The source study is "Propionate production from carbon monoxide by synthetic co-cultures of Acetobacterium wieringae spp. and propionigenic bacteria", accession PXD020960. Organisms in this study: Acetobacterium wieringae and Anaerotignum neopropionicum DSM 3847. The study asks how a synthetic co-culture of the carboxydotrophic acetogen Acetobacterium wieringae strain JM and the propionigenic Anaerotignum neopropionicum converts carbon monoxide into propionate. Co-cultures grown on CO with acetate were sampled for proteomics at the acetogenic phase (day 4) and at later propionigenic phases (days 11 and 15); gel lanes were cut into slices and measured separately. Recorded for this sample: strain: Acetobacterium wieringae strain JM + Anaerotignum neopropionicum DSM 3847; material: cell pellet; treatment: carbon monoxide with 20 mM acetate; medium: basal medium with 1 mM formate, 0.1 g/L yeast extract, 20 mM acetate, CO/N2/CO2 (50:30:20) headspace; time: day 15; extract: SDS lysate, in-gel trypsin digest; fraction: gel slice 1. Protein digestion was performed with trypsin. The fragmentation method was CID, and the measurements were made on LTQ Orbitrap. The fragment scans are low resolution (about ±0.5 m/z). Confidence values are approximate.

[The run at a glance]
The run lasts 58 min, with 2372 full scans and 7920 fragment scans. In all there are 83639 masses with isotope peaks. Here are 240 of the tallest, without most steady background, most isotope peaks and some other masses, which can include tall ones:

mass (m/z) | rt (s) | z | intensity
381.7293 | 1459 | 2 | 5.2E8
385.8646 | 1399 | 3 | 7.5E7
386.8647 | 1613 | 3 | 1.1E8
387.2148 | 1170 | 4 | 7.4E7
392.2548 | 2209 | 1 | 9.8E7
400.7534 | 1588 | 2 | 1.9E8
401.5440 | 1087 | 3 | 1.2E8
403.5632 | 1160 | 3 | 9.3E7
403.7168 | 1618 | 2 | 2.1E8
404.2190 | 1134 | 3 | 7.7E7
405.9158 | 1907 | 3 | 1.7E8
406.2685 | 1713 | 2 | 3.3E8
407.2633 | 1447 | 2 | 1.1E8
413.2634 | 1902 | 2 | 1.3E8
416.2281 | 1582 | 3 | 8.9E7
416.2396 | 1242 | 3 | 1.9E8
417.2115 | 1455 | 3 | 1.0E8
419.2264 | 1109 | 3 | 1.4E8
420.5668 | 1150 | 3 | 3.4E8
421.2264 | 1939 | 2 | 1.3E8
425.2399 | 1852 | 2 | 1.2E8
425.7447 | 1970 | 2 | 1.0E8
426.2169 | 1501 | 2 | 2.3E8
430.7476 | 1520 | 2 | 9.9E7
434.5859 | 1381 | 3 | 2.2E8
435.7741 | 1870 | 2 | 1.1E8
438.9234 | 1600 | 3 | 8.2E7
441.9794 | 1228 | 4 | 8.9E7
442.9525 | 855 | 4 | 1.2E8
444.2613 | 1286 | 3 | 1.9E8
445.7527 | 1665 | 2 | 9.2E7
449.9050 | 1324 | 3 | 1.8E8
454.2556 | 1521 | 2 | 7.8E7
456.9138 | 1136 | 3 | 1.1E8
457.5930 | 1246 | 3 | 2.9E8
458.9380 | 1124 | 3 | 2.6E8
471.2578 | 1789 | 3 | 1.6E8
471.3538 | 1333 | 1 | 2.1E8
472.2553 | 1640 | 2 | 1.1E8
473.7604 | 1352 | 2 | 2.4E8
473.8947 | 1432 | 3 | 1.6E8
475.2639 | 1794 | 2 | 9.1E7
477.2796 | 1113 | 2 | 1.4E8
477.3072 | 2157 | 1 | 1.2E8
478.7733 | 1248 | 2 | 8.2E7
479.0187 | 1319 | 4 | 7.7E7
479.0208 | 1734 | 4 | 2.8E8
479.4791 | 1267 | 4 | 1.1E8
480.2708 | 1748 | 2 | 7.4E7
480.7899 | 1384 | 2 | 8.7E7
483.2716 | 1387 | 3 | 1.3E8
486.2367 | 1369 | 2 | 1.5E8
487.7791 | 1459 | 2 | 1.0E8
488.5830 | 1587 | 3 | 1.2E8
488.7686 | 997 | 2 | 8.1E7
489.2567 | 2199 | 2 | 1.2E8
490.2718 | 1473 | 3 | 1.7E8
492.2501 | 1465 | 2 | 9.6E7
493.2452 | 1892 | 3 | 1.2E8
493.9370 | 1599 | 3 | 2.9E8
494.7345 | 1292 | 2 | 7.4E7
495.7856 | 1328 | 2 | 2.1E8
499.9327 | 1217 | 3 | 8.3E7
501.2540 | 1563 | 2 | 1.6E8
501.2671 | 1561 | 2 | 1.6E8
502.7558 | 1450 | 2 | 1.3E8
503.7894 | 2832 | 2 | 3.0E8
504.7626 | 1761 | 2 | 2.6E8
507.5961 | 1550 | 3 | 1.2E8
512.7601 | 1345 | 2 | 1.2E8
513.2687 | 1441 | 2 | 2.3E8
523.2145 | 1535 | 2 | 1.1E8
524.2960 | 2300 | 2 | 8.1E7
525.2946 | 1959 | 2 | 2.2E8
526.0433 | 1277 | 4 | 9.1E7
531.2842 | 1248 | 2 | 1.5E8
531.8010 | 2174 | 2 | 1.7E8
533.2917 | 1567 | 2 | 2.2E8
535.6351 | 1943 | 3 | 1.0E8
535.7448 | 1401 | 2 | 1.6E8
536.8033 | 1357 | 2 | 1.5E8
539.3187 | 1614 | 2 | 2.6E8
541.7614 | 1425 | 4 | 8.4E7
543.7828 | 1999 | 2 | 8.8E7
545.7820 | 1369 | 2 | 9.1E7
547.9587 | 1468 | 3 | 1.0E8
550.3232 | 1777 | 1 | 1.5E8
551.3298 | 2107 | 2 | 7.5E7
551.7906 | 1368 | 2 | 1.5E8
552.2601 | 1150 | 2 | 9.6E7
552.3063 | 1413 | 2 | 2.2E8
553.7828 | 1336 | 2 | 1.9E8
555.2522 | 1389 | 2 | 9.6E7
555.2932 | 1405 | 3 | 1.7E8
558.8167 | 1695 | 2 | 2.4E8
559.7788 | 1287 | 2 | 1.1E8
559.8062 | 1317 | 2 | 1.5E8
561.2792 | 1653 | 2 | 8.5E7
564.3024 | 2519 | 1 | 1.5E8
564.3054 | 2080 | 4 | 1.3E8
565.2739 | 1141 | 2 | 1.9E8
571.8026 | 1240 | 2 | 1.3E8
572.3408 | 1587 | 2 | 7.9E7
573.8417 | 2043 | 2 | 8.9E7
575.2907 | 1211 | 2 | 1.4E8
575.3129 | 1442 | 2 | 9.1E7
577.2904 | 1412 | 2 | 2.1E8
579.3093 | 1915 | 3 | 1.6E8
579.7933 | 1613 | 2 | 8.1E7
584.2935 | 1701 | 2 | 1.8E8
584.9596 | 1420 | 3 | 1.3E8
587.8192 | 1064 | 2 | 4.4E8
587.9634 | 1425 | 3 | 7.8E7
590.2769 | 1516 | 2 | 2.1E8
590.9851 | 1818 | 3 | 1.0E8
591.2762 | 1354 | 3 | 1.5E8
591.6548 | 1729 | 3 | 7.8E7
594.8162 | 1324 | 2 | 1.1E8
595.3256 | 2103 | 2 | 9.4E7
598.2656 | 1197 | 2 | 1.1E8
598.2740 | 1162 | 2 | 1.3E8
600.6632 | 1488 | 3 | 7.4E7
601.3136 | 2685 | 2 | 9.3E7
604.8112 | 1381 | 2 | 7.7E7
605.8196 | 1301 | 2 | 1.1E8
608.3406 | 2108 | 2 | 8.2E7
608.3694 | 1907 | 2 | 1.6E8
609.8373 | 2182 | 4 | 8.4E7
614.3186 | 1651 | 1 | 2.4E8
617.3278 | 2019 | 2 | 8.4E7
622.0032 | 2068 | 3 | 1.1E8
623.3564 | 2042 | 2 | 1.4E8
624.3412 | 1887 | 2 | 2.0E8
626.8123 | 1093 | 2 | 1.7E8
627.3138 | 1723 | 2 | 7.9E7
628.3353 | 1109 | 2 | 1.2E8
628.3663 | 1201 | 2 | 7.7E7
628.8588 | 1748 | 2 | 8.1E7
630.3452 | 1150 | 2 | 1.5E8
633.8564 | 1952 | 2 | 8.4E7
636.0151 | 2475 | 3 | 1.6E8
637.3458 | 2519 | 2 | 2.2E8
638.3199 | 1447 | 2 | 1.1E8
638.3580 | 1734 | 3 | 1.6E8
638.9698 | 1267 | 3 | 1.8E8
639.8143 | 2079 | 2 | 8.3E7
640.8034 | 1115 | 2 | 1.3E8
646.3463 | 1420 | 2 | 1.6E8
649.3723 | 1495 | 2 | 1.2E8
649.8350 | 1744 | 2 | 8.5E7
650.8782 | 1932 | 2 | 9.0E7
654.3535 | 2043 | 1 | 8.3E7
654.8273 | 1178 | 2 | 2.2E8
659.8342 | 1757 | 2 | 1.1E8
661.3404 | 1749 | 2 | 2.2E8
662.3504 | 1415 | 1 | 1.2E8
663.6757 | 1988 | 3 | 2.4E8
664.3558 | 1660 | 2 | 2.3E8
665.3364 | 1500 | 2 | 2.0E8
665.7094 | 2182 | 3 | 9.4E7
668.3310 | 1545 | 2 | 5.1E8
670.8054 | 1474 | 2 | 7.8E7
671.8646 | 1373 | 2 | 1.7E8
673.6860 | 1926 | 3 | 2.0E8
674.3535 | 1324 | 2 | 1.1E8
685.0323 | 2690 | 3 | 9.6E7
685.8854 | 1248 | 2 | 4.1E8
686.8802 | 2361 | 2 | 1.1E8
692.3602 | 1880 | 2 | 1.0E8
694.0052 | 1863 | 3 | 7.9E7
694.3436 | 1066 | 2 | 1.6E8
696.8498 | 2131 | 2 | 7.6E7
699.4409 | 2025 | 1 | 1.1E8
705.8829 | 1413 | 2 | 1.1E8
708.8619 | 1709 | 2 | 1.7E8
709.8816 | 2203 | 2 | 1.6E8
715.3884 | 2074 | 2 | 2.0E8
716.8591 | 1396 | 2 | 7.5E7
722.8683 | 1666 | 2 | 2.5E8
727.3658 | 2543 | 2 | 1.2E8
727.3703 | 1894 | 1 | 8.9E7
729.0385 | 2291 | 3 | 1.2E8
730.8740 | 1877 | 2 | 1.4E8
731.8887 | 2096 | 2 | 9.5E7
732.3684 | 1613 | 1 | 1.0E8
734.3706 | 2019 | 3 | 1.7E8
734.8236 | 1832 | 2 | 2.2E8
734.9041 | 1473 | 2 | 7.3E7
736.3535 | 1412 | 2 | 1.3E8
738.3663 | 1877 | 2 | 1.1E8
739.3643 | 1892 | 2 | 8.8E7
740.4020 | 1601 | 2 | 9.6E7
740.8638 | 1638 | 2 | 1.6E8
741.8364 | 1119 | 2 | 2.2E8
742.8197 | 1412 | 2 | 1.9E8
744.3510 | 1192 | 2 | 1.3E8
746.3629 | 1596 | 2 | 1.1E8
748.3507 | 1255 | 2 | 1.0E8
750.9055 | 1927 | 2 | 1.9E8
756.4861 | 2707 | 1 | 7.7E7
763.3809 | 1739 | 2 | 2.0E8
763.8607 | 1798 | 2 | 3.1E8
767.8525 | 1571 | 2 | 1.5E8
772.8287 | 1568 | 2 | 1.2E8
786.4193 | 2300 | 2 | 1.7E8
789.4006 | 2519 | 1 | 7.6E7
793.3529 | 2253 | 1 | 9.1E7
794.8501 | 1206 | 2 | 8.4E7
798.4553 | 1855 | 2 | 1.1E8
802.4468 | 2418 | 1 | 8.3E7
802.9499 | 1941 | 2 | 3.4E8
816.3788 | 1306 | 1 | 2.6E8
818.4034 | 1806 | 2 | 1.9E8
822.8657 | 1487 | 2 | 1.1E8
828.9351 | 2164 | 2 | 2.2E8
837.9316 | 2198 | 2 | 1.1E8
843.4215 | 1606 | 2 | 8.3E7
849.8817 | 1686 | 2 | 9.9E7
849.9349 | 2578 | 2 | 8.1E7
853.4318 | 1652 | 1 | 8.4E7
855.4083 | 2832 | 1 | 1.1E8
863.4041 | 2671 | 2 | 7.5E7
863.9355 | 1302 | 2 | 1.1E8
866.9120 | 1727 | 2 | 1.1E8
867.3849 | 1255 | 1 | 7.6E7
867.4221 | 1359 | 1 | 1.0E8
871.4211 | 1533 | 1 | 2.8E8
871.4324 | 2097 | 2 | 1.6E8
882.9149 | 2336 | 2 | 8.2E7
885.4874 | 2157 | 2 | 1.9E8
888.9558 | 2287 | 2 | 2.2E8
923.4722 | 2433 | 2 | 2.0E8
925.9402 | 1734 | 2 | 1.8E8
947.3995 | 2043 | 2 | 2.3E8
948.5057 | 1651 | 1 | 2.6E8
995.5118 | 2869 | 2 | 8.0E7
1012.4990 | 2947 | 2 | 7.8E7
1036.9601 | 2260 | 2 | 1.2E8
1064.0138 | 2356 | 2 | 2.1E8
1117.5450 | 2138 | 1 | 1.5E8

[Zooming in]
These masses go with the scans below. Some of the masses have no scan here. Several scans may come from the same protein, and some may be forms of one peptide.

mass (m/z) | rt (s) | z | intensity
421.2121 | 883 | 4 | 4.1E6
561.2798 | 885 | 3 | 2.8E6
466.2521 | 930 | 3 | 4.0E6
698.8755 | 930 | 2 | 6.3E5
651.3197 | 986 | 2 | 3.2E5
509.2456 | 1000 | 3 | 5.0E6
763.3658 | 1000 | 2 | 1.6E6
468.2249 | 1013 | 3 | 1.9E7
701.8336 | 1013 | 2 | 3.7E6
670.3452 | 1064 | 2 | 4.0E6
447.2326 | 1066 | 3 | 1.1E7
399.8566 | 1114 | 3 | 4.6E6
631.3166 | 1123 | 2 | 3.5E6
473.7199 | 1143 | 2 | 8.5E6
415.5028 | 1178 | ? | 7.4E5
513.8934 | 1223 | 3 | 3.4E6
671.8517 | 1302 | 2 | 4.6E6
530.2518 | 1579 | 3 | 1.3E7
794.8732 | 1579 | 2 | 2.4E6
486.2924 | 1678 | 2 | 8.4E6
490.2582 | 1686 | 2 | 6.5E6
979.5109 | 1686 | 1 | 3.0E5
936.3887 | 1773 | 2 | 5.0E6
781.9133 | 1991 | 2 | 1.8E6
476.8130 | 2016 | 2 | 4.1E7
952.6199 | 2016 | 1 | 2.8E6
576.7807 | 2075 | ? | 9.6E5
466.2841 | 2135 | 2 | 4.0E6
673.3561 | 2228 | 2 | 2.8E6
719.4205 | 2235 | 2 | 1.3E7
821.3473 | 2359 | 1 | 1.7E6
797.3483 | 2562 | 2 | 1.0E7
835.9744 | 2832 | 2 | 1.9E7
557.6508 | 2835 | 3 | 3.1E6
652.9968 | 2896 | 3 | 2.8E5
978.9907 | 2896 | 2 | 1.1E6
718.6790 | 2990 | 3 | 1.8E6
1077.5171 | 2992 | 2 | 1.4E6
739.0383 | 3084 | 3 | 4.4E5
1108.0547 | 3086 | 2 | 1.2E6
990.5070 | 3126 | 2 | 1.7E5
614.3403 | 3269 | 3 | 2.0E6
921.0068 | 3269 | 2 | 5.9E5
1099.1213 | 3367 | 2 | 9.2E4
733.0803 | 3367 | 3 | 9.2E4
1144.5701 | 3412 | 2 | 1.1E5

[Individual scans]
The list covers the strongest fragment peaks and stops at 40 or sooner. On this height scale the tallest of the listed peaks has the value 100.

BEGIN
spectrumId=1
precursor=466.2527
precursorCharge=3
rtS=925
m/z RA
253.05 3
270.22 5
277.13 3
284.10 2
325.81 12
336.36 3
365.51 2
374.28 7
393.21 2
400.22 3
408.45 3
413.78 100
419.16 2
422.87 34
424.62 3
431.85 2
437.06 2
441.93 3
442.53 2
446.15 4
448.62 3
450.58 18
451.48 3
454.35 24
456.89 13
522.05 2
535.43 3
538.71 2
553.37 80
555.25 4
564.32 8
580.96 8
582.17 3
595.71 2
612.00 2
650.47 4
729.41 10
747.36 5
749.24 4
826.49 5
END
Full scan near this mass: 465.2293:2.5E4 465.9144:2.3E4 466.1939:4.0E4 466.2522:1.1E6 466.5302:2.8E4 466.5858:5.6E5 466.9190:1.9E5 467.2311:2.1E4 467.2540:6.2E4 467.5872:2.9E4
Call: LRPGEPPTVESSK (confident, 99%)
Source protein: DNA-directed RNA polymerase subunit beta (rpoB, A0A136WDM8, Anaerotignum neopropionicum)
Labelled peaks:
- 270.22: b2+
- 325.81: y6++ or b6++
- 413.78: y8-H2O++
- 422.87: y8++
- 450.58: y4+
- 451.48: y4+ isotope
- 535.43: b5-H2O+
- 553.37: b5+
- 564.32: y11++
- 729.41: b7-H2O+ or y7-H2O+

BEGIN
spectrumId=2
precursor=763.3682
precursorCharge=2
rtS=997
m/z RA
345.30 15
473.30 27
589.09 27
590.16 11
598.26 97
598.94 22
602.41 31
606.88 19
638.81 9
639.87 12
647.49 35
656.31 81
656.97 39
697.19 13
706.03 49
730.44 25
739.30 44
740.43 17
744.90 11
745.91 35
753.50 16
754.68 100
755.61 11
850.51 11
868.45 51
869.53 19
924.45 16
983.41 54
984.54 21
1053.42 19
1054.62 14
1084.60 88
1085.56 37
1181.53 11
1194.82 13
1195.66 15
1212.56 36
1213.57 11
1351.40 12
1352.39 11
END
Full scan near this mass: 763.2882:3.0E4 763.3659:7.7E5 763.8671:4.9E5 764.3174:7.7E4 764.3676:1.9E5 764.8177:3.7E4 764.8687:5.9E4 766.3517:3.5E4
Call: DVVQTDEHEQGLR (confident, 99%)
Source protein: 3-dehydroquinate synthase (aroB, A0A5D0WNC4, Acetobacterium wieringae)
Labelled peaks:
- 345.30: y3+
- 473.30: y4+
- 602.41: y5+
- 606.88: y10++
- 656.31: y11++
- 706.03: y12++
- 739.30: y6+
- 740.43: y6+ isotope
- 754.68: p-H2O++
- 850.51: y7-H2O+
- 868.45: y7+
- 869.53: y7+ isotope
- 924.45: b8+
- 983.41: y8+
- 984.54: y8+ isotope
- 1053.42: b9+
- 1084.60: y9+
- 1085.56: y9+ isotope
- 1181.53: b10+
- 1212.56: y10+
- 1213.57: y10+ isotope

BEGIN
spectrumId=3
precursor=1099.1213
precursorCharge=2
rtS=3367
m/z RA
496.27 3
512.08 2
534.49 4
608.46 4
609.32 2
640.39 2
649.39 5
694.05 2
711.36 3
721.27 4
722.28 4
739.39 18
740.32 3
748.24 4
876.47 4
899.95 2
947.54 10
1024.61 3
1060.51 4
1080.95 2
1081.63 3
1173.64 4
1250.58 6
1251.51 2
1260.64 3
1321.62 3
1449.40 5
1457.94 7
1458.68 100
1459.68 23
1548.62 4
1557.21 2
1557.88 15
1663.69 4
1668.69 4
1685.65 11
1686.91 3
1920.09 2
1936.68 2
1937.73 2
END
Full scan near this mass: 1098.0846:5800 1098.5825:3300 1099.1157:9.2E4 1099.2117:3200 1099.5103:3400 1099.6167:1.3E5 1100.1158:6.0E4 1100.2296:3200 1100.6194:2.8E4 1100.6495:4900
Call: GIDLIQVPTSLLAQVDSSVGGK (fairly confident, 90%)
Source protein: 3-dehydroquinate synthase (aroB, A0A5D0WNC4, Acetobacterium wieringae)
Labelled peaks:
- 640.39: b6+
- 649.39: y7+
- 711.36: a7+
- 721.27: b7-H2O+
- 722.28: b7-NH3+
- 739.39: b7+
- 740.32: b7+ isotope
- 748.24: y8+
- 876.47: y9+
- 899.95: y18++
- 947.54: y10+
- 1024.61: b10+
- 1060.51: y11+
- 1173.64: y12+
- 1250.58: b12+
- 1251.51: b12+ isotope
- 1260.64: y13+
- 1321.62: b13+
- 1458.68: y15+
- 1459.68: y15+ isotope
- 1548.62: b15+
- 1557.88: y16+
- 1663.69: b16+
- 1668.69: y17-NH3+
- 1685.65: y17+
- 1920.09: b19-NH3+

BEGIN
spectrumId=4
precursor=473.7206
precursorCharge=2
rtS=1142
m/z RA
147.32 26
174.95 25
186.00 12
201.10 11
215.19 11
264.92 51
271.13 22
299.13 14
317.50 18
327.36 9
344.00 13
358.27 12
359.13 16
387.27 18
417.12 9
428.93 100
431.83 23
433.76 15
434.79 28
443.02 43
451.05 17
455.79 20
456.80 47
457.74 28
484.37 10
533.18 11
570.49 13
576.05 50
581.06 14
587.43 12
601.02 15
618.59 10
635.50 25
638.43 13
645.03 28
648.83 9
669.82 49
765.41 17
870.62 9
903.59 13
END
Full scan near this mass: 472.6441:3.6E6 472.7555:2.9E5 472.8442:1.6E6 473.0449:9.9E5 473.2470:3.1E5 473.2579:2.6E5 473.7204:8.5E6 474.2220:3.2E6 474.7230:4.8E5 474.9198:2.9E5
Call: unknown

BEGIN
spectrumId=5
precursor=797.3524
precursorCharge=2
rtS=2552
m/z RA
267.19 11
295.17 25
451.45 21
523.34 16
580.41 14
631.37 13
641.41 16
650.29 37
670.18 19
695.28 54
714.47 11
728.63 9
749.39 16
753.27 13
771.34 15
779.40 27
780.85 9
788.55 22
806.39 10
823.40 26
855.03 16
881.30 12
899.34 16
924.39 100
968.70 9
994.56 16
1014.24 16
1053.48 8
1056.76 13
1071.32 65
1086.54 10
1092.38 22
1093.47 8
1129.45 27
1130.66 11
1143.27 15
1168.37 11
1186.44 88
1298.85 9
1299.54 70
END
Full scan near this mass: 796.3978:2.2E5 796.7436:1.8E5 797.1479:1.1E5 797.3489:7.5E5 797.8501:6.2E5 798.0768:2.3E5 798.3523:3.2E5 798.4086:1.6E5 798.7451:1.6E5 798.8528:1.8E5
Call: FFLDFTQDESC(+57.02)GK (confident, 99%)
Source protein: NADH-quinone oxidoreductase subunit NuoF (hndC_1, A0A1F2PMM4, Acetobacterium wieringae)
Labelled peaks:
- 267.19: a2+
- 295.17: b2+
- 523.34: b4+
- 580.41: y5+
- 641.41: y11-H2O++
- 650.29: y11++
- 670.18: b5+
- 695.28: y6+
- 753.27: b6-H2O+
- 771.34: b6+
- 788.55: p-H2O++
- 823.40: y7+
- 881.30: b7-H2O+
- 899.34: b7+
- 924.39: y8+
- 1014.24: b8+
- 1053.48: y9-H2O+
- 1071.32: y9+
- 1143.27: b9+
- 1168.37: y10-H2O+
- 1186.44: y10+
- 1299.54: y11+

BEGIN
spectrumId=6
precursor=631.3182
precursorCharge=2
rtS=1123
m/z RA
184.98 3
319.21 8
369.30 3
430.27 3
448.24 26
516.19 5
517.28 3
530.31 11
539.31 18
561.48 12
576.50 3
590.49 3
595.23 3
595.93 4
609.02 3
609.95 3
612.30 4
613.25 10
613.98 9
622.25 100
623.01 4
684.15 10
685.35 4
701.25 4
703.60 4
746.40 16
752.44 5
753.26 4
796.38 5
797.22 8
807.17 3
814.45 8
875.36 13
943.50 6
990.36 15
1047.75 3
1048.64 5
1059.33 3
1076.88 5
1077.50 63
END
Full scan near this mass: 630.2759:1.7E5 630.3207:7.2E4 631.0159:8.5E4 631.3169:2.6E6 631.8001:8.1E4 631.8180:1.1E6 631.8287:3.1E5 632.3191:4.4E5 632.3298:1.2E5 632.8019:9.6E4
Call: ALSDENAIETAK (confident, 99%)
Source protein: Radical SAM superfamily protein (CLNEO_12190, A0A136WFC3, Anaerotignum neopropionicum)
Labelled peaks:
- 184.98: b2+
- 319.21: y3+
- 369.30: b4-H2O+
- 430.27: y4-H2O+
- 448.24: y4+
- 516.19: b5+
- 530.31: y10-H2O++
- 539.31: y10++
- 561.48: y5+
- 595.93: y11++
- 612.30: b6-H2O+
- 613.25: b6-NH3+
- 622.25: p-H2O++
- 684.15: b7-NH3+
- 685.35: b7-NH3+ isotope
- 701.25: b7+
- 746.40: y7+
- 796.38: b8-H2O+
- 797.22: b8-NH3+
- 814.45: b8+
- 875.36: y8+
- 943.50: b9+
- 990.36: y9+
- 1077.50: y10+

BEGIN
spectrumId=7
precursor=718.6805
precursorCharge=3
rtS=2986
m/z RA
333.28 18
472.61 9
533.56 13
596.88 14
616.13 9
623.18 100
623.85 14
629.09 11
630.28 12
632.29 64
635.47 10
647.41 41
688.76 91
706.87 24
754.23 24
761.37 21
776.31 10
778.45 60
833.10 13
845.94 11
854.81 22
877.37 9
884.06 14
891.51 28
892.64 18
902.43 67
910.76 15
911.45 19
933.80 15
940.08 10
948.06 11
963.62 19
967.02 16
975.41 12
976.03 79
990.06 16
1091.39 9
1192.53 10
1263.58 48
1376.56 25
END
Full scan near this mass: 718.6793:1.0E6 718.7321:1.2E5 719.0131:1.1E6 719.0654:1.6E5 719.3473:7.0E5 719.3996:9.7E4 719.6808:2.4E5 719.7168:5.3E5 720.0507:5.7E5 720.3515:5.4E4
Call: LGAGAFVC(+57.02)GEETALMNSIEGK (confident, 99%)
Source protein: NADH-quinone oxidoreductase subunit NuoF (hndC_1, A0A1F2PMM4, Acetobacterium wieringae)
Labelled peaks:
- 333.28: y3+
- 596.88: y11++ or b12++
- 630.28: y6-NH3+
- 632.29: b13++
- 647.41: y6+
- 688.76: b14++
- 776.31: b8+
- 778.45: y7+
- 845.94: b17-H2O++
- 854.81: b17++
- 884.06: y16-H2O++
- 891.51: y8+
- 892.64: y8+ isotope
- 902.43: b18-H2O++
- 911.45: b18++
- 948.06: y18-H2O++
- 967.02: b19-H2O++
- 976.03: b19++
- 1091.39: b11+
- 1192.53: b12+ or y11+
- 1263.58: b13+
- 1376.56: b14+

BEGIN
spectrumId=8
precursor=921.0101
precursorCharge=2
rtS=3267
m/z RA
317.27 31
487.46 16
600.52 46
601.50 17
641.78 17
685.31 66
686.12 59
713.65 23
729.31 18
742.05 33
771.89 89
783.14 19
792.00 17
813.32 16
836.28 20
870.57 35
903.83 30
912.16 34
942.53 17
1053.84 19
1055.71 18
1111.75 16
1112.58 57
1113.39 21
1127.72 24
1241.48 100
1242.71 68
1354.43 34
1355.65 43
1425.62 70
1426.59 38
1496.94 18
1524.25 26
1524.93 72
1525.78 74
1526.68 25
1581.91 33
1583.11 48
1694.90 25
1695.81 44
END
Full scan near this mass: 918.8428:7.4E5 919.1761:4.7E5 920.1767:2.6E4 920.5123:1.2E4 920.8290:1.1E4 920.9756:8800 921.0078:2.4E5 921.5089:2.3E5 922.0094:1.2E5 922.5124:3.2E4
Call: GIEGDIERLEELAVGIK (confident, 99%)
Source protein: NADH-quinone oxidoreductase subunit NuoF (hndC_1, A0A1F2PMM4, Acetobacterium wieringae)
Labelled peaks:
- 317.27: y3+
- 487.46: y5+
- 600.52: y6+
- 601.50: y6+ isotope
- 685.31: y12++
- 713.65: b13++
- 729.31: y7+
- 771.89: y14++
- 836.28: y15++
- 870.57: b8+
- 912.16: p-H2O++
- 1112.58: b10+
- 1113.39: b10+ isotope
- 1127.72: y10+
- 1241.48: b11+
- 1425.62: b13+
- 1426.59: b13+ isotope
- 1524.93: b14+
- 1525.78: b14+ isotope
- 1581.91: b15+
- 1694.90: b16+

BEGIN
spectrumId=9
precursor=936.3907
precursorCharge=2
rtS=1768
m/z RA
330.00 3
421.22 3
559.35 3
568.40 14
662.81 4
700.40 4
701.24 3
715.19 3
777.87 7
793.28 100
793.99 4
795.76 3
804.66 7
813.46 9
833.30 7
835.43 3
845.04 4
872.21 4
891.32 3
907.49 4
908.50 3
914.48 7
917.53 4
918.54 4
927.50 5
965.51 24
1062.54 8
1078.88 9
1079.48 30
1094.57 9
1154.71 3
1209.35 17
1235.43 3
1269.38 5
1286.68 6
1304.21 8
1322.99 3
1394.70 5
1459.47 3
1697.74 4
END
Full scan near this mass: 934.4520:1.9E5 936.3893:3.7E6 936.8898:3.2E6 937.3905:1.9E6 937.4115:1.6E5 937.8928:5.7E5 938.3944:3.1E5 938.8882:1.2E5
Call: FVAC(+57.02)NADEGDPGAFMDR (confident, 99%)
Source protein: NADH-quinone oxidoreductase subunit NuoF (hndC_1, A0A1F2PMM4, Acetobacterium wieringae)
Labelled peaks:
- 421.22: y3+
- 568.40: y4+
- 777.87: y14++
- 793.28: y7+
- 813.46: y15++
- 891.32: y8-NH3+
- 907.49: b8+
- 927.50: p-H2O++
- 965.51: y9+
- 1062.54: b10-NH3+
- 1079.48: b10+
- 1094.57: y10+
- 1209.35: y11+
- 1286.68: b13-H2O+
- 1394.70: y13+
- 1697.74: b16+

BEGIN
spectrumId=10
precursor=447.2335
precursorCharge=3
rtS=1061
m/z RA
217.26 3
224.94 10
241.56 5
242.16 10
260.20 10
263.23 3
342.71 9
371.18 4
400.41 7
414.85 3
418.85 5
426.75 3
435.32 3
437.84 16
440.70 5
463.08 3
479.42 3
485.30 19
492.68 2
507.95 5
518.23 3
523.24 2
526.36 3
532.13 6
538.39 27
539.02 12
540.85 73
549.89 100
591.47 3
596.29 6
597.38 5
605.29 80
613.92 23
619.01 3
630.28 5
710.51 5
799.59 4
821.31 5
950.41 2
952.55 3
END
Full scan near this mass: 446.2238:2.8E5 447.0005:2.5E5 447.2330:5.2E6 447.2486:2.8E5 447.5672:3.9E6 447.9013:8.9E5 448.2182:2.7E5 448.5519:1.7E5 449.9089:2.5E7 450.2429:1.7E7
Call: IQEGLDSAHEIK (confident, 99%)
Source protein: Putative ABC transporter ATP-binding protein (CLNEO_23830, A0A136WCH8, Anaerotignum neopropionicum)
Labelled peaks:
- 242.16: b2+
- 260.20: y2+
- 342.71: y6++
- 371.18: b3+
- 400.41: y7++
- 485.30: y9++
- 523.24: b5-H2O+
- 526.36: y4+
- 540.85: b10++
- 549.89: y10++
- 605.29: y11-H2O++ or y11-NH3++
- 613.92: y11++

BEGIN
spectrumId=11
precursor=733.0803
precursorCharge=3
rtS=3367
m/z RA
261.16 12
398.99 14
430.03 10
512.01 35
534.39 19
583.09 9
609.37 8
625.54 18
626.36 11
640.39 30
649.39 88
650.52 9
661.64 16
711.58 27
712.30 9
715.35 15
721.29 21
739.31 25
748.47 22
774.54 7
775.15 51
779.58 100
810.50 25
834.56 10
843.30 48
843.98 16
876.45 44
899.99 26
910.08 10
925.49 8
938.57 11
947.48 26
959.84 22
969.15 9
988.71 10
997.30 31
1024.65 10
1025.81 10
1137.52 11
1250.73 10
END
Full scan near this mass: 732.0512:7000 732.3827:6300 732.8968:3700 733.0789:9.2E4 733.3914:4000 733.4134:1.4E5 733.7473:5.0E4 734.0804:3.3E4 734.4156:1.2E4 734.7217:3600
Same neutral mass as scan 3, in a different charge state and at about the same time. Recurring here: scan 3's b7+, b10+, b12+, y7+, y8+, y9+, y10+ and y18++.
Call: GIDLIQVPTSLLAQVDSSVGGK (fairly confident, 90%)
Source protein: 3-dehydroquinate synthase (aroB, A0A5D0WNC4, Acetobacterium wieringae)
Labelled peaks:
- 261.16: y3+
- 534.39: y6+
- 640.39: b6+
- 649.39: y7+
- 650.52: y7+ isotope
- 661.64: b13++
- 739.31: b7+
- 748.47: y8+
- 775.15: b15++
- 779.58: y16++
- 834.56: y17-H2O++
- 843.30: y17++
- 876.45: y9+
- 899.99: y18++
- 947.48: y10+
- 969.15: b19++
- 988.71: b20-H2O++
- 997.30: b20++
- 1024.65: b10+
- 1137.52: b11+
- 1250.73: b12+

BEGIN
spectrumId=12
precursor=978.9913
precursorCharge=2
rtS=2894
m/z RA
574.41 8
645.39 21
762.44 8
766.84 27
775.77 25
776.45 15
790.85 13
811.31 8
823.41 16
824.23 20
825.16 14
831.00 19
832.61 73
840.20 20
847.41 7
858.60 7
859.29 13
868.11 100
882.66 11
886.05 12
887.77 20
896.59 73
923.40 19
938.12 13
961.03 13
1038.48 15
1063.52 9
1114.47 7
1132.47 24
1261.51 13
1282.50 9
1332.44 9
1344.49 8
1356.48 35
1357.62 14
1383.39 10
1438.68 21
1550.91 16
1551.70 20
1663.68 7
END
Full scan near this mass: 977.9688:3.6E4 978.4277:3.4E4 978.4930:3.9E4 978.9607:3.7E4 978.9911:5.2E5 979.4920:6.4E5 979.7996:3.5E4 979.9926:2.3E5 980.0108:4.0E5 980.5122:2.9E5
Call: SVLEGDPHALIEAM(+15.99)AIAGF (confident, 99%)
Source protein: NADH-quinone oxidoreductase subunit NuoF (hndC_1, A0A1F2PMM4, Acetobacterium wieringae)
Labelled peaks:
- 775.77: b15++
- 832.61: b16++
- 868.11: b17++
- 886.05: y17++
- 896.59: b18++
- 938.12: y9+
- 1114.47: b11-H2O+
- 1132.47: b11+
- 1261.51: b12+
- 1332.44: b13+
- 1356.48: y13+
- 1357.62: y13+ isotope
- 1663.68: b16+

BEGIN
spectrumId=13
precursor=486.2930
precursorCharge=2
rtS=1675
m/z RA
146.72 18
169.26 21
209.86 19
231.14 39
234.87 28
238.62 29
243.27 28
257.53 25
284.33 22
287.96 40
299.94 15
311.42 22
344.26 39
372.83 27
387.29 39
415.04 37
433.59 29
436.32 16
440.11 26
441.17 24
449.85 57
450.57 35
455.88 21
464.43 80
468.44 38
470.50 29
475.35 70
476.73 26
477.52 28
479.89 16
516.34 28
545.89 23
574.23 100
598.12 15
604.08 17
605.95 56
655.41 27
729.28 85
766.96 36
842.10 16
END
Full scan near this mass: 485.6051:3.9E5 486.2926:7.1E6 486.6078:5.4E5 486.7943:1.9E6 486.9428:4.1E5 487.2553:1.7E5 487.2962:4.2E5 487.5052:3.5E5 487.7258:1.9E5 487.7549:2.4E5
Call: ELLNELLK (doubtful, 35%) or EIGLLDAIK (doubtful, 5%)
Source protein: Uncharacterized protein (LNN31_03015, A0ABY6HG15, Acetobacterium wieringae), if the peptide is right
Labelled peaks (first sequence):
- 243.27: b2+ or y2-NH3+
- 477.52: p-H2O++
- 729.28: y6+

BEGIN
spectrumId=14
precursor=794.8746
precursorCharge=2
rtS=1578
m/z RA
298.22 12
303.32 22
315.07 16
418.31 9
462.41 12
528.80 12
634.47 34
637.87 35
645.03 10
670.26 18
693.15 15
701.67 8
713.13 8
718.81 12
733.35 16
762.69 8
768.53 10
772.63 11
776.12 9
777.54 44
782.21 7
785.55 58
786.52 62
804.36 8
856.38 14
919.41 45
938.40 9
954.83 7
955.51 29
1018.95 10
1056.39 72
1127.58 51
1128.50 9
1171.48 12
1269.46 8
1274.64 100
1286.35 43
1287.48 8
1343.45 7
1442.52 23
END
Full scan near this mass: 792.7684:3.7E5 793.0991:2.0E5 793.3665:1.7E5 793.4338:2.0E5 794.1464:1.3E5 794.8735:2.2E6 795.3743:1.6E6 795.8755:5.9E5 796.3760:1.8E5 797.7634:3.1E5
Call: WQFAHDAVSEDGVK (confident, 99%)
Source protein: NADH-quinone oxidoreductase subunit NuoF (hndC_1, A0A1F2PMM4, Acetobacterium wieringae)
Labelled peaks:
- 298.22: b2-NH3+
- 303.32: y3+
- 315.07: b2+
- 418.31: y4+
- 462.41: b3+
- 528.80: y10++
- 634.47: y6+
- 637.87: y12++
- 670.26: b5+
- 701.67: y13++
- 733.35: y7+
- 768.53: b6-NH3+
- 804.36: y8+
- 856.38: b7+
- 919.41: y9+
- 938.40: b8-NH3+
- 955.51: b8+
- 1056.39: y10+
- 1127.58: y11+
- 1128.50: y11+ isotope
- 1171.48: b10+
- 1269.46: b11-NH3+
- 1274.64: y12+
- 1286.35: b11+
- 1287.48: b11+ isotope
- 1343.45: b12+
- 1442.52: b13+

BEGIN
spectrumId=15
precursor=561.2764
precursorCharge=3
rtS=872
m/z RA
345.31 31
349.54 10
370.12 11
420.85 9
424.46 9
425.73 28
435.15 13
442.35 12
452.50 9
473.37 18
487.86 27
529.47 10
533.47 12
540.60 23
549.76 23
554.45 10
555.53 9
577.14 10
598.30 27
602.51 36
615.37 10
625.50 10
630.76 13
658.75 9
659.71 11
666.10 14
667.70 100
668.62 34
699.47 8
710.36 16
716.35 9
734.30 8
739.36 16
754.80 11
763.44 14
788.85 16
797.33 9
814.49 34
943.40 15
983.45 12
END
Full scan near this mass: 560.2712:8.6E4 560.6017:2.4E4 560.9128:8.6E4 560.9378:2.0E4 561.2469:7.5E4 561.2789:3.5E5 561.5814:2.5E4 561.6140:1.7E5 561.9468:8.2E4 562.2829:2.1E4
Relative to scan 2, the neutral mass is about 156.09 Da heavier. Shared peaks include that scan's y3+, y4+, y5+, y6+ and y8+.
Call: RDVVQTDEHEQGLR (fairly confident, 90%)
Source protein: 3-dehydroquinate synthase (aroB, A0A5D0WNC4, Acetobacterium wieringae)
Labelled peaks:
- 345.31: y3+
- 435.15: y7++
- 473.37: y4+
- 598.30: b5+
- 602.51: y5+
- 699.47: b6+
- 739.36: y6+
- 763.44: y13++
- 814.49: b7+
- 943.40: b8+
- 983.45: y8+

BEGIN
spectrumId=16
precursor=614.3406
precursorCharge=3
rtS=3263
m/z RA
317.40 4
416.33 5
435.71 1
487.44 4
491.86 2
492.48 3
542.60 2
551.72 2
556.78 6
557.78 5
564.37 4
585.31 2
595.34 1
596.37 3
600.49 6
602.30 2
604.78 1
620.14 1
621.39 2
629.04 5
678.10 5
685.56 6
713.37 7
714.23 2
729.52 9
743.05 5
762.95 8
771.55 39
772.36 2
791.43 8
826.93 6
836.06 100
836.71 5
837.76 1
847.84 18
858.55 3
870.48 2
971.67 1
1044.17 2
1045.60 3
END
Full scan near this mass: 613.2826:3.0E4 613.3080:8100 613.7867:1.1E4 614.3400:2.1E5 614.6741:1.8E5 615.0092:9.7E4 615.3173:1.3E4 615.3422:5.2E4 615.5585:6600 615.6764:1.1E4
The same neutral mass as scan 8, in a different charge state and at about the same time. Recurring here: scan 8's b13++, y3+, y5+, y6+, y7+, y12++, y14++ and y15++.
Call: GIEGDIERLEELAVGIK (confident, 99%)
Source protein: NADH-quinone oxidoreductase subunit NuoF (hndC_1, A0A1F2PMM4, Acetobacterium wieringae)
Labelled peaks:
- 317.40: y3+
- 416.33: y4+
- 487.44: y5+
- 492.48: b9++
- 556.78: b10++
- 564.37: y10++
- 585.31: b6+
- 600.49: y6+
- 629.04: y11++
- 678.10: b12++
- 685.56: y12++
- 713.37: b13++
- 729.52: y7+
- 743.05: y13++
- 771.55: y14++
- 791.43: b15++
- 836.06: y15++
- 847.84: b16++
- 858.55: y8+
- 870.48: b8+
- 971.67: y9+

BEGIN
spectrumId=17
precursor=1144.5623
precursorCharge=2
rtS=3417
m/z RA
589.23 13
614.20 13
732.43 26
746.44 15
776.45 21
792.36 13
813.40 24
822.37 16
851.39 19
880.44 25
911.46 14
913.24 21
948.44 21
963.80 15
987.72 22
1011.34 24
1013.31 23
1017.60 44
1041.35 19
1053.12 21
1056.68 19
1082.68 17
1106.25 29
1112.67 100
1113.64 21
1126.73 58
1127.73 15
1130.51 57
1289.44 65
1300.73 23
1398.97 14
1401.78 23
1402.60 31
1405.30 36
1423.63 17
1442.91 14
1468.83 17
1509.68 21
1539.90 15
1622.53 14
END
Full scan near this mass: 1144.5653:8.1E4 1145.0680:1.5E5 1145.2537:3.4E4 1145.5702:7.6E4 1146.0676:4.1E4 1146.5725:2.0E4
Call: not identified

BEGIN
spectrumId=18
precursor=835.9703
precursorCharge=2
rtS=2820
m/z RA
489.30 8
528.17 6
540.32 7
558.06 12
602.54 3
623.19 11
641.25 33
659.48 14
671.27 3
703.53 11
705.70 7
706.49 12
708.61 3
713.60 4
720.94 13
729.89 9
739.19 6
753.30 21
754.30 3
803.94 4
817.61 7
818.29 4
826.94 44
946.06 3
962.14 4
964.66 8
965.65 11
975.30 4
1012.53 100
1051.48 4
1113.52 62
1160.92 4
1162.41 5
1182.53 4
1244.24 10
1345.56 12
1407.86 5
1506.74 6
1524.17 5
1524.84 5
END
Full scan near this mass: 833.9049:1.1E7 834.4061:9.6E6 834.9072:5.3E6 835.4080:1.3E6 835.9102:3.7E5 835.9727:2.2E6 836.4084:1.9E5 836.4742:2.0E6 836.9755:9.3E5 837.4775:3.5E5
Call: VLLTMTPVDVINEVK (confident, 99%)
Source protein: NADH-quinone oxidoreductase subunit NuoF (hndC_1, A0A1F2PMM4, Acetobacterium wieringae)
Labelled peaks:
- 489.30: y4+
- 540.32: b5-H2O+
- 558.06: b5+
- 602.54: y5+
- 623.19: y11++
- 641.25: b6-H2O+
- 659.48: b6+
- 720.94: y13-H2O++
- 729.89: y13++
- 826.94: p-H2O++
- 1012.53: y9+
- 1051.48: b10-H2O+
- 1113.52: y10+
- 1182.53: b11+
- 1345.56: y12+
- 1407.86: b13-H2O+
- 1506.74: b14-H2O+
- 1524.84: b14+

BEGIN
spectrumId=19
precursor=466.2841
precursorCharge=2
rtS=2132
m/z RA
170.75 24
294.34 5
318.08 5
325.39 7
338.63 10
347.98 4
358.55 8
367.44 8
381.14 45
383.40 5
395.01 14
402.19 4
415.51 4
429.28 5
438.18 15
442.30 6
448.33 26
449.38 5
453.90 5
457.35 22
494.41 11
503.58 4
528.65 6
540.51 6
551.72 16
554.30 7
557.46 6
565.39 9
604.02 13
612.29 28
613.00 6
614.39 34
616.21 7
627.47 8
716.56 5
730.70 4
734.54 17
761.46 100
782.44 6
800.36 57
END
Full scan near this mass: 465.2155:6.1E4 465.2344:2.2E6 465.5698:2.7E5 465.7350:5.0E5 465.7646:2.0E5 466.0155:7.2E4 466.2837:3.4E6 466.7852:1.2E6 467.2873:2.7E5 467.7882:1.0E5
Call: GLFGKPTVL (confident, 99%)
Source protein: NADH-quinone oxidoreductase subunit NuoF (hndC_1, A0A1F2PMM4, Acetobacterium wieringae)
Labelled peaks:
- 318.08: b3+
- 381.14: y7++
- 429.28: y4+
- 438.18: y8++
- 457.35: p-H2O++
- 557.46: y5+
- 614.39: y6+
- 761.46: y7+
- 782.44: b8-H2O+
- 800.36: b8+

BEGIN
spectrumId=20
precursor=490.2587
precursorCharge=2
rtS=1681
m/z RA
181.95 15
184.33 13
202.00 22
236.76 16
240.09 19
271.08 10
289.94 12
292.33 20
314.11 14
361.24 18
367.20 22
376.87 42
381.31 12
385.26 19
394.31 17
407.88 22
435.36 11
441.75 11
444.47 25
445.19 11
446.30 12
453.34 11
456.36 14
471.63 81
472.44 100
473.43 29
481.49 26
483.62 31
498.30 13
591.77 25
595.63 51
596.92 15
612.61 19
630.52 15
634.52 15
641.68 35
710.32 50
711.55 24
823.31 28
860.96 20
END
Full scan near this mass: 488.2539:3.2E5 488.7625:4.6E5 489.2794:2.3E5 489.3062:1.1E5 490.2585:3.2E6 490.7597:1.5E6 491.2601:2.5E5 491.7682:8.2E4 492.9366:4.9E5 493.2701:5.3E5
Call: VGIDLDYGK (confident, 99%)
Source protein: 3-dehydroquinate synthase (aroB, A0A5D0WNC4, Acetobacterium wieringae)
Labelled peaks:
- 367.20: y3+
- 385.26: b4+
- 481.49: p-H2O++
- 498.30: b5+
- 710.32: y6+
- 823.31: y7+

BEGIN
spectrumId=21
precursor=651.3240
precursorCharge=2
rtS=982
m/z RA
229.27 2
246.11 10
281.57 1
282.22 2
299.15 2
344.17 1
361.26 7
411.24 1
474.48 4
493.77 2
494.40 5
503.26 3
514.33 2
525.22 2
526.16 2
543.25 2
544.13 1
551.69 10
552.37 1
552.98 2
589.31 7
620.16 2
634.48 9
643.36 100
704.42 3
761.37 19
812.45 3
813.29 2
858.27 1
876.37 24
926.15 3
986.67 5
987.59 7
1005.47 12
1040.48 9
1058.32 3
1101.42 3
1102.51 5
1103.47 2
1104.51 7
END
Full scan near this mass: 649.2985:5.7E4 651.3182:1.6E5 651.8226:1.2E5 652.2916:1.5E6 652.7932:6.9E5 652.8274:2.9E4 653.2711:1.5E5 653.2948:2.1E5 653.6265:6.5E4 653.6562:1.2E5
Call: TVDPETDQIQR (leaning, 75%)
Source protein: Oxygen-independent coproporphyrinogen-III oxidase-like protein HemZ (hemZ, A0A136WDU0, Anaerotignum neopropionicum), if the peptide is right
Labelled peaks:
- 514.33: a5+
- 525.22: b5-NH3+
- 551.69: y9++
- 643.36: b6+
- 986.67: y8+
- 1101.42: y9+

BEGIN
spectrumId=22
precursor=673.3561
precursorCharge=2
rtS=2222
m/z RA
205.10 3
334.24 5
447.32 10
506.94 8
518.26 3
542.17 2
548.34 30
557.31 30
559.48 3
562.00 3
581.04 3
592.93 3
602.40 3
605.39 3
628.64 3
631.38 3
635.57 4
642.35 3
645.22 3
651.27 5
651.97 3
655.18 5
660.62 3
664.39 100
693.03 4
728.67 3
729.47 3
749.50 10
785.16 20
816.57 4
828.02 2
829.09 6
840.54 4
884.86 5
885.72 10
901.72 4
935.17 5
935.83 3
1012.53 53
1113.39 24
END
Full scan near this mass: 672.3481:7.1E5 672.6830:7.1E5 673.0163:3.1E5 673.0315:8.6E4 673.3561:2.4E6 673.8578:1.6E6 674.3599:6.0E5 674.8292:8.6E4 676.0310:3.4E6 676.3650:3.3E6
Relative to scan 18, this peptide measures about 325.23 Da lighter. Recurring here: scan 18's y5+, y9+ and y10+. Shifted by that mass: scan 18's b6+ to 334.24 (b3+ here).
Call: TMTPVDVINEVK (leaning, 75%)
Source protein: NADH-quinone oxidoreductase subunit NuoF (hndC_1, A0A1F2PMM4, Acetobacterium wieringae), if the peptide is right
Labelled peaks:
- 205.10: a2+
- 334.24: b3+
- 506.94: y9++
- 548.34: y10-H2O++
- 557.31: y10++
- 602.40: y5+
- 645.22: b6+
- 664.39: p-H2O++
- 816.57: y7+
- 1012.53: y9+
- 1113.39: y10+

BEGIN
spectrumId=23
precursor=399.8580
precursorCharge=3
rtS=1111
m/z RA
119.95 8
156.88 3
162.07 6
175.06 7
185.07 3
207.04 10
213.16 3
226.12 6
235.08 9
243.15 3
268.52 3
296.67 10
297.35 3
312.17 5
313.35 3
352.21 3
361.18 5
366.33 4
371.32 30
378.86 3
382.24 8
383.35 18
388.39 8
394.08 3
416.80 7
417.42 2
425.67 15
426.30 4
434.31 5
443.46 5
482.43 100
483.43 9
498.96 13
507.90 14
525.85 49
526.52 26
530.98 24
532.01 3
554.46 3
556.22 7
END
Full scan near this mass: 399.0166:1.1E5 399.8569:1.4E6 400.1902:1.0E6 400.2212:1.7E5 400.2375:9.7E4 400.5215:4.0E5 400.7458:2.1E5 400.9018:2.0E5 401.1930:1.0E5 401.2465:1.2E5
Call: FSIEEC(+57.02)KER (confident, 99%)
Source protein: DNA-directed RNA polymerase subunit beta (rpoB, A0A136WDM8, Anaerotignum neopropionicum)
Labelled peaks:
- 175.06: y1+
- 207.04: a2+
- 235.08: b2+
- 296.67: y4++
- 361.18: y5++
- 425.67: y6++
- 482.43: y7++
- 525.85: y8++

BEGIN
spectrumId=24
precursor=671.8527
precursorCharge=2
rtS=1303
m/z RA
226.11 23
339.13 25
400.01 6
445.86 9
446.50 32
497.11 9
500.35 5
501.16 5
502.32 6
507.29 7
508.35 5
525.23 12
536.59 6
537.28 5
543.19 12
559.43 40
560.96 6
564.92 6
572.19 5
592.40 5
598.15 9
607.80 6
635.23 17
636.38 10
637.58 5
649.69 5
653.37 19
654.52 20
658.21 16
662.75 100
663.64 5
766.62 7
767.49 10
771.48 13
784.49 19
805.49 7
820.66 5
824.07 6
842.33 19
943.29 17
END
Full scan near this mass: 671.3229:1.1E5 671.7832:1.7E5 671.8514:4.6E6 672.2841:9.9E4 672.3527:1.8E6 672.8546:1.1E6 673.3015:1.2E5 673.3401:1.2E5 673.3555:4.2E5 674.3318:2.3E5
Call: QGDVTALVGPSGGGK (confident, 99%)
Source protein: Putative ABC transporter ATP-binding protein (CLNEO_23830, A0A136WCH8, Anaerotignum neopropionicum)
Labelled peaks:
- 400.01: b4+
- 501.16: b5+
- 502.32: y6+
- 559.43: y7+
- 572.19: b6+
- 607.80: y14++
- 658.21: y8+
- 662.75: p-H2O++
- 767.49: b8-NH3+
- 771.48: y9+
- 784.49: b8+
- 842.33: y10+
- 943.29: y11+

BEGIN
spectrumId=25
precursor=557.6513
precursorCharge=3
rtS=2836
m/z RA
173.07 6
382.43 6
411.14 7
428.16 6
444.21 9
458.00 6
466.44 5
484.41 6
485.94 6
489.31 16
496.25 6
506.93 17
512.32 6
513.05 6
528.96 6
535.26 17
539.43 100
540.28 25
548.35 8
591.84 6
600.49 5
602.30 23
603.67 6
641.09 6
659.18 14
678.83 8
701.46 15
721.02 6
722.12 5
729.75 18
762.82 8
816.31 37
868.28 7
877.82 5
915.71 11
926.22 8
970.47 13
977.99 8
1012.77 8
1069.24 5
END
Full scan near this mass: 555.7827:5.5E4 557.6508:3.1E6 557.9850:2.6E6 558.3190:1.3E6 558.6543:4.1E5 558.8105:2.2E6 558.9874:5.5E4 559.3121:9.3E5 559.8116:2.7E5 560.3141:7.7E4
The same neutral mass as scan 18, at another charge and at about the same time. Recurring here: scan 18's b6+, y4+, y5+ and y13++.
Call: VLLTMTPVDVINEVK (confident, 99%)
Source protein: NADH-quinone oxidoreductase subunit NuoF (hndC_1, A0A1F2PMM4, Acetobacterium wieringae)
Labelled peaks:
- 428.16: b8++
- 485.94: b9++
- 489.31: y4+
- 506.93: y9++
- 535.26: b10++
- 548.35: y10-H2O++
- 591.84: b11++
- 602.30: y5+
- 659.18: b6+
- 701.46: y6+
- 721.02: y13-H2O++
- 729.75: y13++
- 816.31: y7+
- 915.71: y8+
- 970.47: b9+

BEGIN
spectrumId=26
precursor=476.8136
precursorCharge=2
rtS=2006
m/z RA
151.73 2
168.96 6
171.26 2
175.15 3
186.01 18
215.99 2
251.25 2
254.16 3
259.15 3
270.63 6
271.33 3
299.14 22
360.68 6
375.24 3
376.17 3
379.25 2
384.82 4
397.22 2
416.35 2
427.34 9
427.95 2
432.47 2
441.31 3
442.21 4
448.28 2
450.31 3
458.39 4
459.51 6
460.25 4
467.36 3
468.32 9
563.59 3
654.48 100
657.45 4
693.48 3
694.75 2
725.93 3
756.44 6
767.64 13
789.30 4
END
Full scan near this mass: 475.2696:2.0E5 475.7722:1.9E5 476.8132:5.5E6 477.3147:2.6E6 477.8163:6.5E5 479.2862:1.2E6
Call: ANIPAIILK (confident, 99%)
Source protein: NADH-quinone oxidoreductase subunit NuoF (hndC_1, A0A1F2PMM4, Acetobacterium wieringae)
Labelled peaks:
- 168.96: b2-NH3+
- 186.01: b2+
- 271.33: a3+
- 299.14: b3+
- 379.25: b4-NH3+
- 450.31: b5-NH3+
- 467.36: b5+
- 654.48: y6+
- 693.48: b7+
- 767.64: y7+

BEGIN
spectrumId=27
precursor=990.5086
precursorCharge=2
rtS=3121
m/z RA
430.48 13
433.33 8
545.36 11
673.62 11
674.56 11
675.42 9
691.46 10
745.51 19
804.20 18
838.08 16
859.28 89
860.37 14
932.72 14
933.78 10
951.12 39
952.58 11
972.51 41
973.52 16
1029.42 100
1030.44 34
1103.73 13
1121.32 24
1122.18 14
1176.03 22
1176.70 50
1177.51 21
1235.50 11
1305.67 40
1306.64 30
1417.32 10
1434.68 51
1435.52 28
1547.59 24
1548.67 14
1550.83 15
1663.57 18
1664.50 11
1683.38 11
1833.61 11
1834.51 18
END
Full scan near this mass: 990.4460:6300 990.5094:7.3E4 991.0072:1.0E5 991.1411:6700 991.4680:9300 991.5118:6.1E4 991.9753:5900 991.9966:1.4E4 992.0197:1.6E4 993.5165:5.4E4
Call: IDGFIEEFGLNAEDLGIK (confident, 99%)
Source protein: DNA-directed RNA polymerase subunit beta (rpoB, A0A136WDM8, Anaerotignum neopropionicum)
Labelled peaks:
- 433.33: b4+
- 545.36: y5+
- 745.51: y7+
- 804.20: b7+
- 859.28: y8+
- 860.37: y8+ isotope
- 951.12: b8+
- 972.51: y9+
- 973.52: y9+ isotope
- 1029.42: y10+
- 1030.44: y10+ isotope
- 1121.32: b10+
- 1122.18: b10+ isotope
- 1176.70: y11+
- 1177.51: y11+ isotope
- 1235.50: b11+
- 1305.67: y12+
- 1434.68: y13+
- 1547.59: y14+
- 1548.67: y14+ isotope
- 1663.57: b15+
- 1664.50: b15+ isotope
- 1833.61: b17+

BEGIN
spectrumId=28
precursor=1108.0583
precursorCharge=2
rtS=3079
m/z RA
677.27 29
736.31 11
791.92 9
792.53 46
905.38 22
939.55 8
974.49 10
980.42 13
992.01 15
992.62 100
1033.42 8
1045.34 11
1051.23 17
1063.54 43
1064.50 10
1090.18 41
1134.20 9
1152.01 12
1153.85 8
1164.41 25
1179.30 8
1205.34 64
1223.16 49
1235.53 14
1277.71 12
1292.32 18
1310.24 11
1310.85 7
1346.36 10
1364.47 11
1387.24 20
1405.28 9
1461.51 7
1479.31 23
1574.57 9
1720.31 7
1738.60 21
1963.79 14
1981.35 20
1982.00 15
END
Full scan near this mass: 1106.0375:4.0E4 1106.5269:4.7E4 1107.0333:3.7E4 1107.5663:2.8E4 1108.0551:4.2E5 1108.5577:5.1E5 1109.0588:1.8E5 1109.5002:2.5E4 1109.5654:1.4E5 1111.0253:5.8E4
Call: DAPIILLDEATASLDAENESK (confident, 99%)
Source protein: Putative ABC transporter ATP-binding protein (CLNEO_23830, A0A136WCH8, Anaerotignum neopropionicum)
Labelled peaks:
- 677.27: y6+
- 736.31: b7+
- 792.53: y7+
- 905.38: y8+
- 980.42: b9+
- 992.62: y9+
- 1033.42: b10-H2O+
- 1045.34: y10-H2O+
- 1051.23: b10+
- 1063.54: y10+
- 1064.50: y10+ isotope
- 1164.41: y11+
- 1205.34: b12-H2O+
- 1235.53: y12+
- 1310.85: b13+
- 1346.36: y13-H2O+
- 1364.47: y13+
- 1461.51: y14-H2O+
- 1479.31: y14+
- 1574.57: y15-H2O+
- 1738.60: b17+
- 1963.79: b19-H2O+
- 1982.00: b19+

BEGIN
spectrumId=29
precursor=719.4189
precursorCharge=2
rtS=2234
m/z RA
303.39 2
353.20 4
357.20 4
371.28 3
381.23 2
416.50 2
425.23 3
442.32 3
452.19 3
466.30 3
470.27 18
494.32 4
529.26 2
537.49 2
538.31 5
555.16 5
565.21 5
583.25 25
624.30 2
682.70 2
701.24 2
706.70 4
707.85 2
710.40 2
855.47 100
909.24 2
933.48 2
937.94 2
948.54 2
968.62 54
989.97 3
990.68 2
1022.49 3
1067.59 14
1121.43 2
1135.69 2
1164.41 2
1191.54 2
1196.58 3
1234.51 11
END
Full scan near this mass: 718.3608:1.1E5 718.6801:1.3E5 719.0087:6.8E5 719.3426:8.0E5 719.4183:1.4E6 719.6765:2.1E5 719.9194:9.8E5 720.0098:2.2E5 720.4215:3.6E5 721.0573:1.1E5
Call: IGAEVLPNDILVGK (confident, 99%)
Source protein: DNA-directed RNA polymerase subunit beta (rpoB, A0A136WDM8, Anaerotignum neopropionicum)
Labelled peaks:
- 303.39: y3+
- 353.20: b4-H2O+
- 371.28: b4+
- 442.32: a5+
- 452.19: b5-H2O+
- 470.27: b5+
- 529.26: y5+
- 555.16: a6+
- 565.21: b6-H2O+
- 583.25: b6+
- 710.40: p-H2O++
- 855.47: y8+
- 968.62: y9+
- 1022.49: b10+
- 1067.59: y10+
- 1135.69: b11+
- 1196.58: y11+
- 1234.51: b12+

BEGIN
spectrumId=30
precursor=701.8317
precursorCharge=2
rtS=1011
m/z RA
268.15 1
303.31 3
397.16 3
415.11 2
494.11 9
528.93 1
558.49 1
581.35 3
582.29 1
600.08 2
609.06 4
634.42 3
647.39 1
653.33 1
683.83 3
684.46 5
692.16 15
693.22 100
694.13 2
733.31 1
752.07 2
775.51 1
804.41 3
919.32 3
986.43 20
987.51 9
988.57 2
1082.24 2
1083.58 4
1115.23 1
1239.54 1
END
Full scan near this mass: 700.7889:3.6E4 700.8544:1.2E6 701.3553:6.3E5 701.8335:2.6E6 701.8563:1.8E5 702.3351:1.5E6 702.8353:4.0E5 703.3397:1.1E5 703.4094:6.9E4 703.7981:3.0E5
Relative to scan 14, this peptide measures about 186.09 Da lighter. Shared peaks include that scan's y3+, y6+, y8+ and y9+.
Call: QFAHDAVSEDGVK (confident, 99%)
Source protein: NADH-quinone oxidoreductase subunit NuoF (hndC_1, A0A1F2PMM4, Acetobacterium wieringae)
Labelled peaks:
- 303.31: y3+
- 581.35: b5-H2O+
- 634.42: y6+
- 693.22: p-H2O++
- 804.41: y8+
- 919.32: y9+
- 1083.58: b10-NH3+

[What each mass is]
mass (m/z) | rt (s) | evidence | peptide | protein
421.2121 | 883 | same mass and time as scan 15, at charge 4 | RDVVQTDEHEQGLR | aroB
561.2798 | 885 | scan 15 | RDVVQTDEHEQGLR | aroB
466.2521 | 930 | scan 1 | LRPGEPPTVESSK | rpoB
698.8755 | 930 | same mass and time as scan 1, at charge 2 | LRPGEPPTVESSK | rpoB
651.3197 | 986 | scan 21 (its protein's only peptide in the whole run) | TVDPETDQIQR (uncertain) | hemZ, if the peptide is right (rests on one peptide)
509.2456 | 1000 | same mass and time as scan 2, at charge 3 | DVVQTDEHEQGLR | aroB
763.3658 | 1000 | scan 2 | DVVQTDEHEQGLR | aroB
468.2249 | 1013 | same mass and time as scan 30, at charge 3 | QFAHDAVSEDGVK | NADH-quinone oxidoreductase subunit NuoF (A0A1F2PMM4)
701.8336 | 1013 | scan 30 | QFAHDAVSEDGVK | NADH-quinone oxidoreductase subunit NuoF (A0A1F2PMM4)
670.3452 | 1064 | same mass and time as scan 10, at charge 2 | IQEGLDSAHEIK | Putative ABC transporter ATP-binding protein (A0A136WCH8)
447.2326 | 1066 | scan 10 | IQEGLDSAHEIK | Putative ABC transporter ATP-binding protein (A0A136WCH8)
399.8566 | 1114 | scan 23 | FSIEEC(+57.02)KER | rpoB
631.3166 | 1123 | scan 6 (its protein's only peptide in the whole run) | ALSDENAIETAK | Radical SAM superfamily protein (A0A136WFC3) (rests on one peptide)
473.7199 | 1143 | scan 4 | unknown | -
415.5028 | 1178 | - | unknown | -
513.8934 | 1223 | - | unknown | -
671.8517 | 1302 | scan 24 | QGDVTALVGPSGGGK | Putative ABC transporter ATP-binding protein (A0A136WCH8)
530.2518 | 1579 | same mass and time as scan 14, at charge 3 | WQFAHDAVSEDGVK | NADH-quinone oxidoreductase subunit NuoF (A0A1F2PMM4)
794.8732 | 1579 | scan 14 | WQFAHDAVSEDGVK | NADH-quinone oxidoreductase subunit NuoF (A0A1F2PMM4)
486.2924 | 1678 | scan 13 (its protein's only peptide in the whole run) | ELLNELLK (only a guess) | Uncharacterized protein (A0ABY6HG15), if the peptide is right (rests on one peptide)
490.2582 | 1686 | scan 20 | VGIDLDYGK | aroB
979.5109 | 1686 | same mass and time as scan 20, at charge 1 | VGIDLDYGK | aroB
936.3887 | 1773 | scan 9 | FVAC(+57.02)NADEGDPGAFMDR | NADH-quinone oxidoreductase subunit NuoF (A0A1F2PMM4)
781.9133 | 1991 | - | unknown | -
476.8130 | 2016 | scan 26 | ANIPAIILK | NADH-quinone oxidoreductase subunit NuoF (A0A1F2PMM4)
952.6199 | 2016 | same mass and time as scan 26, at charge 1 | ANIPAIILK | NADH-quinone oxidoreductase subunit NuoF (A0A1F2PMM4)
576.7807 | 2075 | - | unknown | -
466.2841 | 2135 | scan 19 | GLFGKPTVL | NADH-quinone oxidoreductase subunit NuoF (A0A1F2PMM4)
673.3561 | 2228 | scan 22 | TMTPVDVINEVK (uncertain) | NADH-quinone oxidoreductase subunit NuoF (A0A1F2PMM4), if the peptide is right
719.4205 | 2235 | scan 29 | IGAEVLPNDILVGK | rpoB
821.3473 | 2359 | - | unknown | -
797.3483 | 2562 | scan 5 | FFLDFTQDESC(+57.02)GK | NADH-quinone oxidoreductase subunit NuoF (A0A1F2PMM4)
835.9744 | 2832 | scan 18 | VLLTMTPVDVINEVK | NADH-quinone oxidoreductase subunit NuoF (A0A1F2PMM4)
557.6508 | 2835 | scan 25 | VLLTMTPVDVINEVK | NADH-quinone oxidoreductase subunit NuoF (A0A1F2PMM4)
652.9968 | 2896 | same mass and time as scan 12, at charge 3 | SVLEGDPHALIEAM(+15.99)AIAGF | NADH-quinone oxidoreductase subunit NuoF (A0A1F2PMM4)
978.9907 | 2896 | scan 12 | SVLEGDPHALIEAM(+15.99)AIAGF | NADH-quinone oxidoreductase subunit NuoF (A0A1F2PMM4)
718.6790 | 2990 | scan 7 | LGAGAFVC(+57.02)GEETALMNSIEGK | NADH-quinone oxidoreductase subunit NuoF (A0A1F2PMM4)
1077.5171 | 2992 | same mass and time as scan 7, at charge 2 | LGAGAFVC(+57.02)GEETALMNSIEGK | NADH-quinone oxidoreductase subunit NuoF (A0A1F2PMM4)
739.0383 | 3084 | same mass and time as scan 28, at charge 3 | DAPIILLDEATASLDAENESK | Putative ABC transporter ATP-binding protein (A0A136WCH8)
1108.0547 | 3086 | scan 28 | DAPIILLDEATASLDAENESK | Putative ABC transporter ATP-binding protein (A0A136WCH8)
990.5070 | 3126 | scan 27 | IDGFIEEFGLNAEDLGIK | rpoB
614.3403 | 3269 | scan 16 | GIEGDIERLEELAVGIK | NADH-quinone oxidoreductase subunit NuoF (A0A1F2PMM4)
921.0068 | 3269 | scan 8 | GIEGDIERLEELAVGIK | NADH-quinone oxidoreductase subunit NuoF (A0A1F2PMM4)
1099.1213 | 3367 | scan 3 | GIDLIQVPTSLLAQVDSSVGGK | aroB
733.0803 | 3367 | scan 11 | GIDLIQVPTSLLAQVDSSVGGK | aroB
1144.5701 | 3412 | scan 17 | unknown | -

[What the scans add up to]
- Scans 1, 23, 27 and 29: 4 peptides of DNA-directed RNA polymerase subunit beta (rpoB, A0A136WDM8, Anaerotignum neopropionicum). These scans cover residues 79-87, 243-255, 348-365 and 852-865 of its 1292 residues.
- Scans 2, 3, 11, 15 and 20: 4 peptides of 3-dehydroquinate synthase (aroB, A0A5D0WNC4, Acetobacterium wieringae). These scans cover residues 123-153 and 227-240 of its 355 residues.
- Scans 5, 7, 8, 9, 12, 14, 16, 18, 19, 25, 26 and 30: 10 peptides of NADH-quinone oxidoreductase subunit NuoF (hndC_1, A0A1F2PMM4, Acetobacterium wieringae). These scans cover residues 146-160, 178-227, 279-299, 314-322, 329-337, 447-459 and 482-498 of its 599 residues. Scan 22 may belong here too.
- Scans 10, 24 and 28: 3 peptides of Putative ABC transporter ATP-binding protein (CLNEO_23830, A0A136WCH8, Anaerotignum neopropionicum). These scans cover residues 205-216, 363-377 and 492-512 of its 577 residues.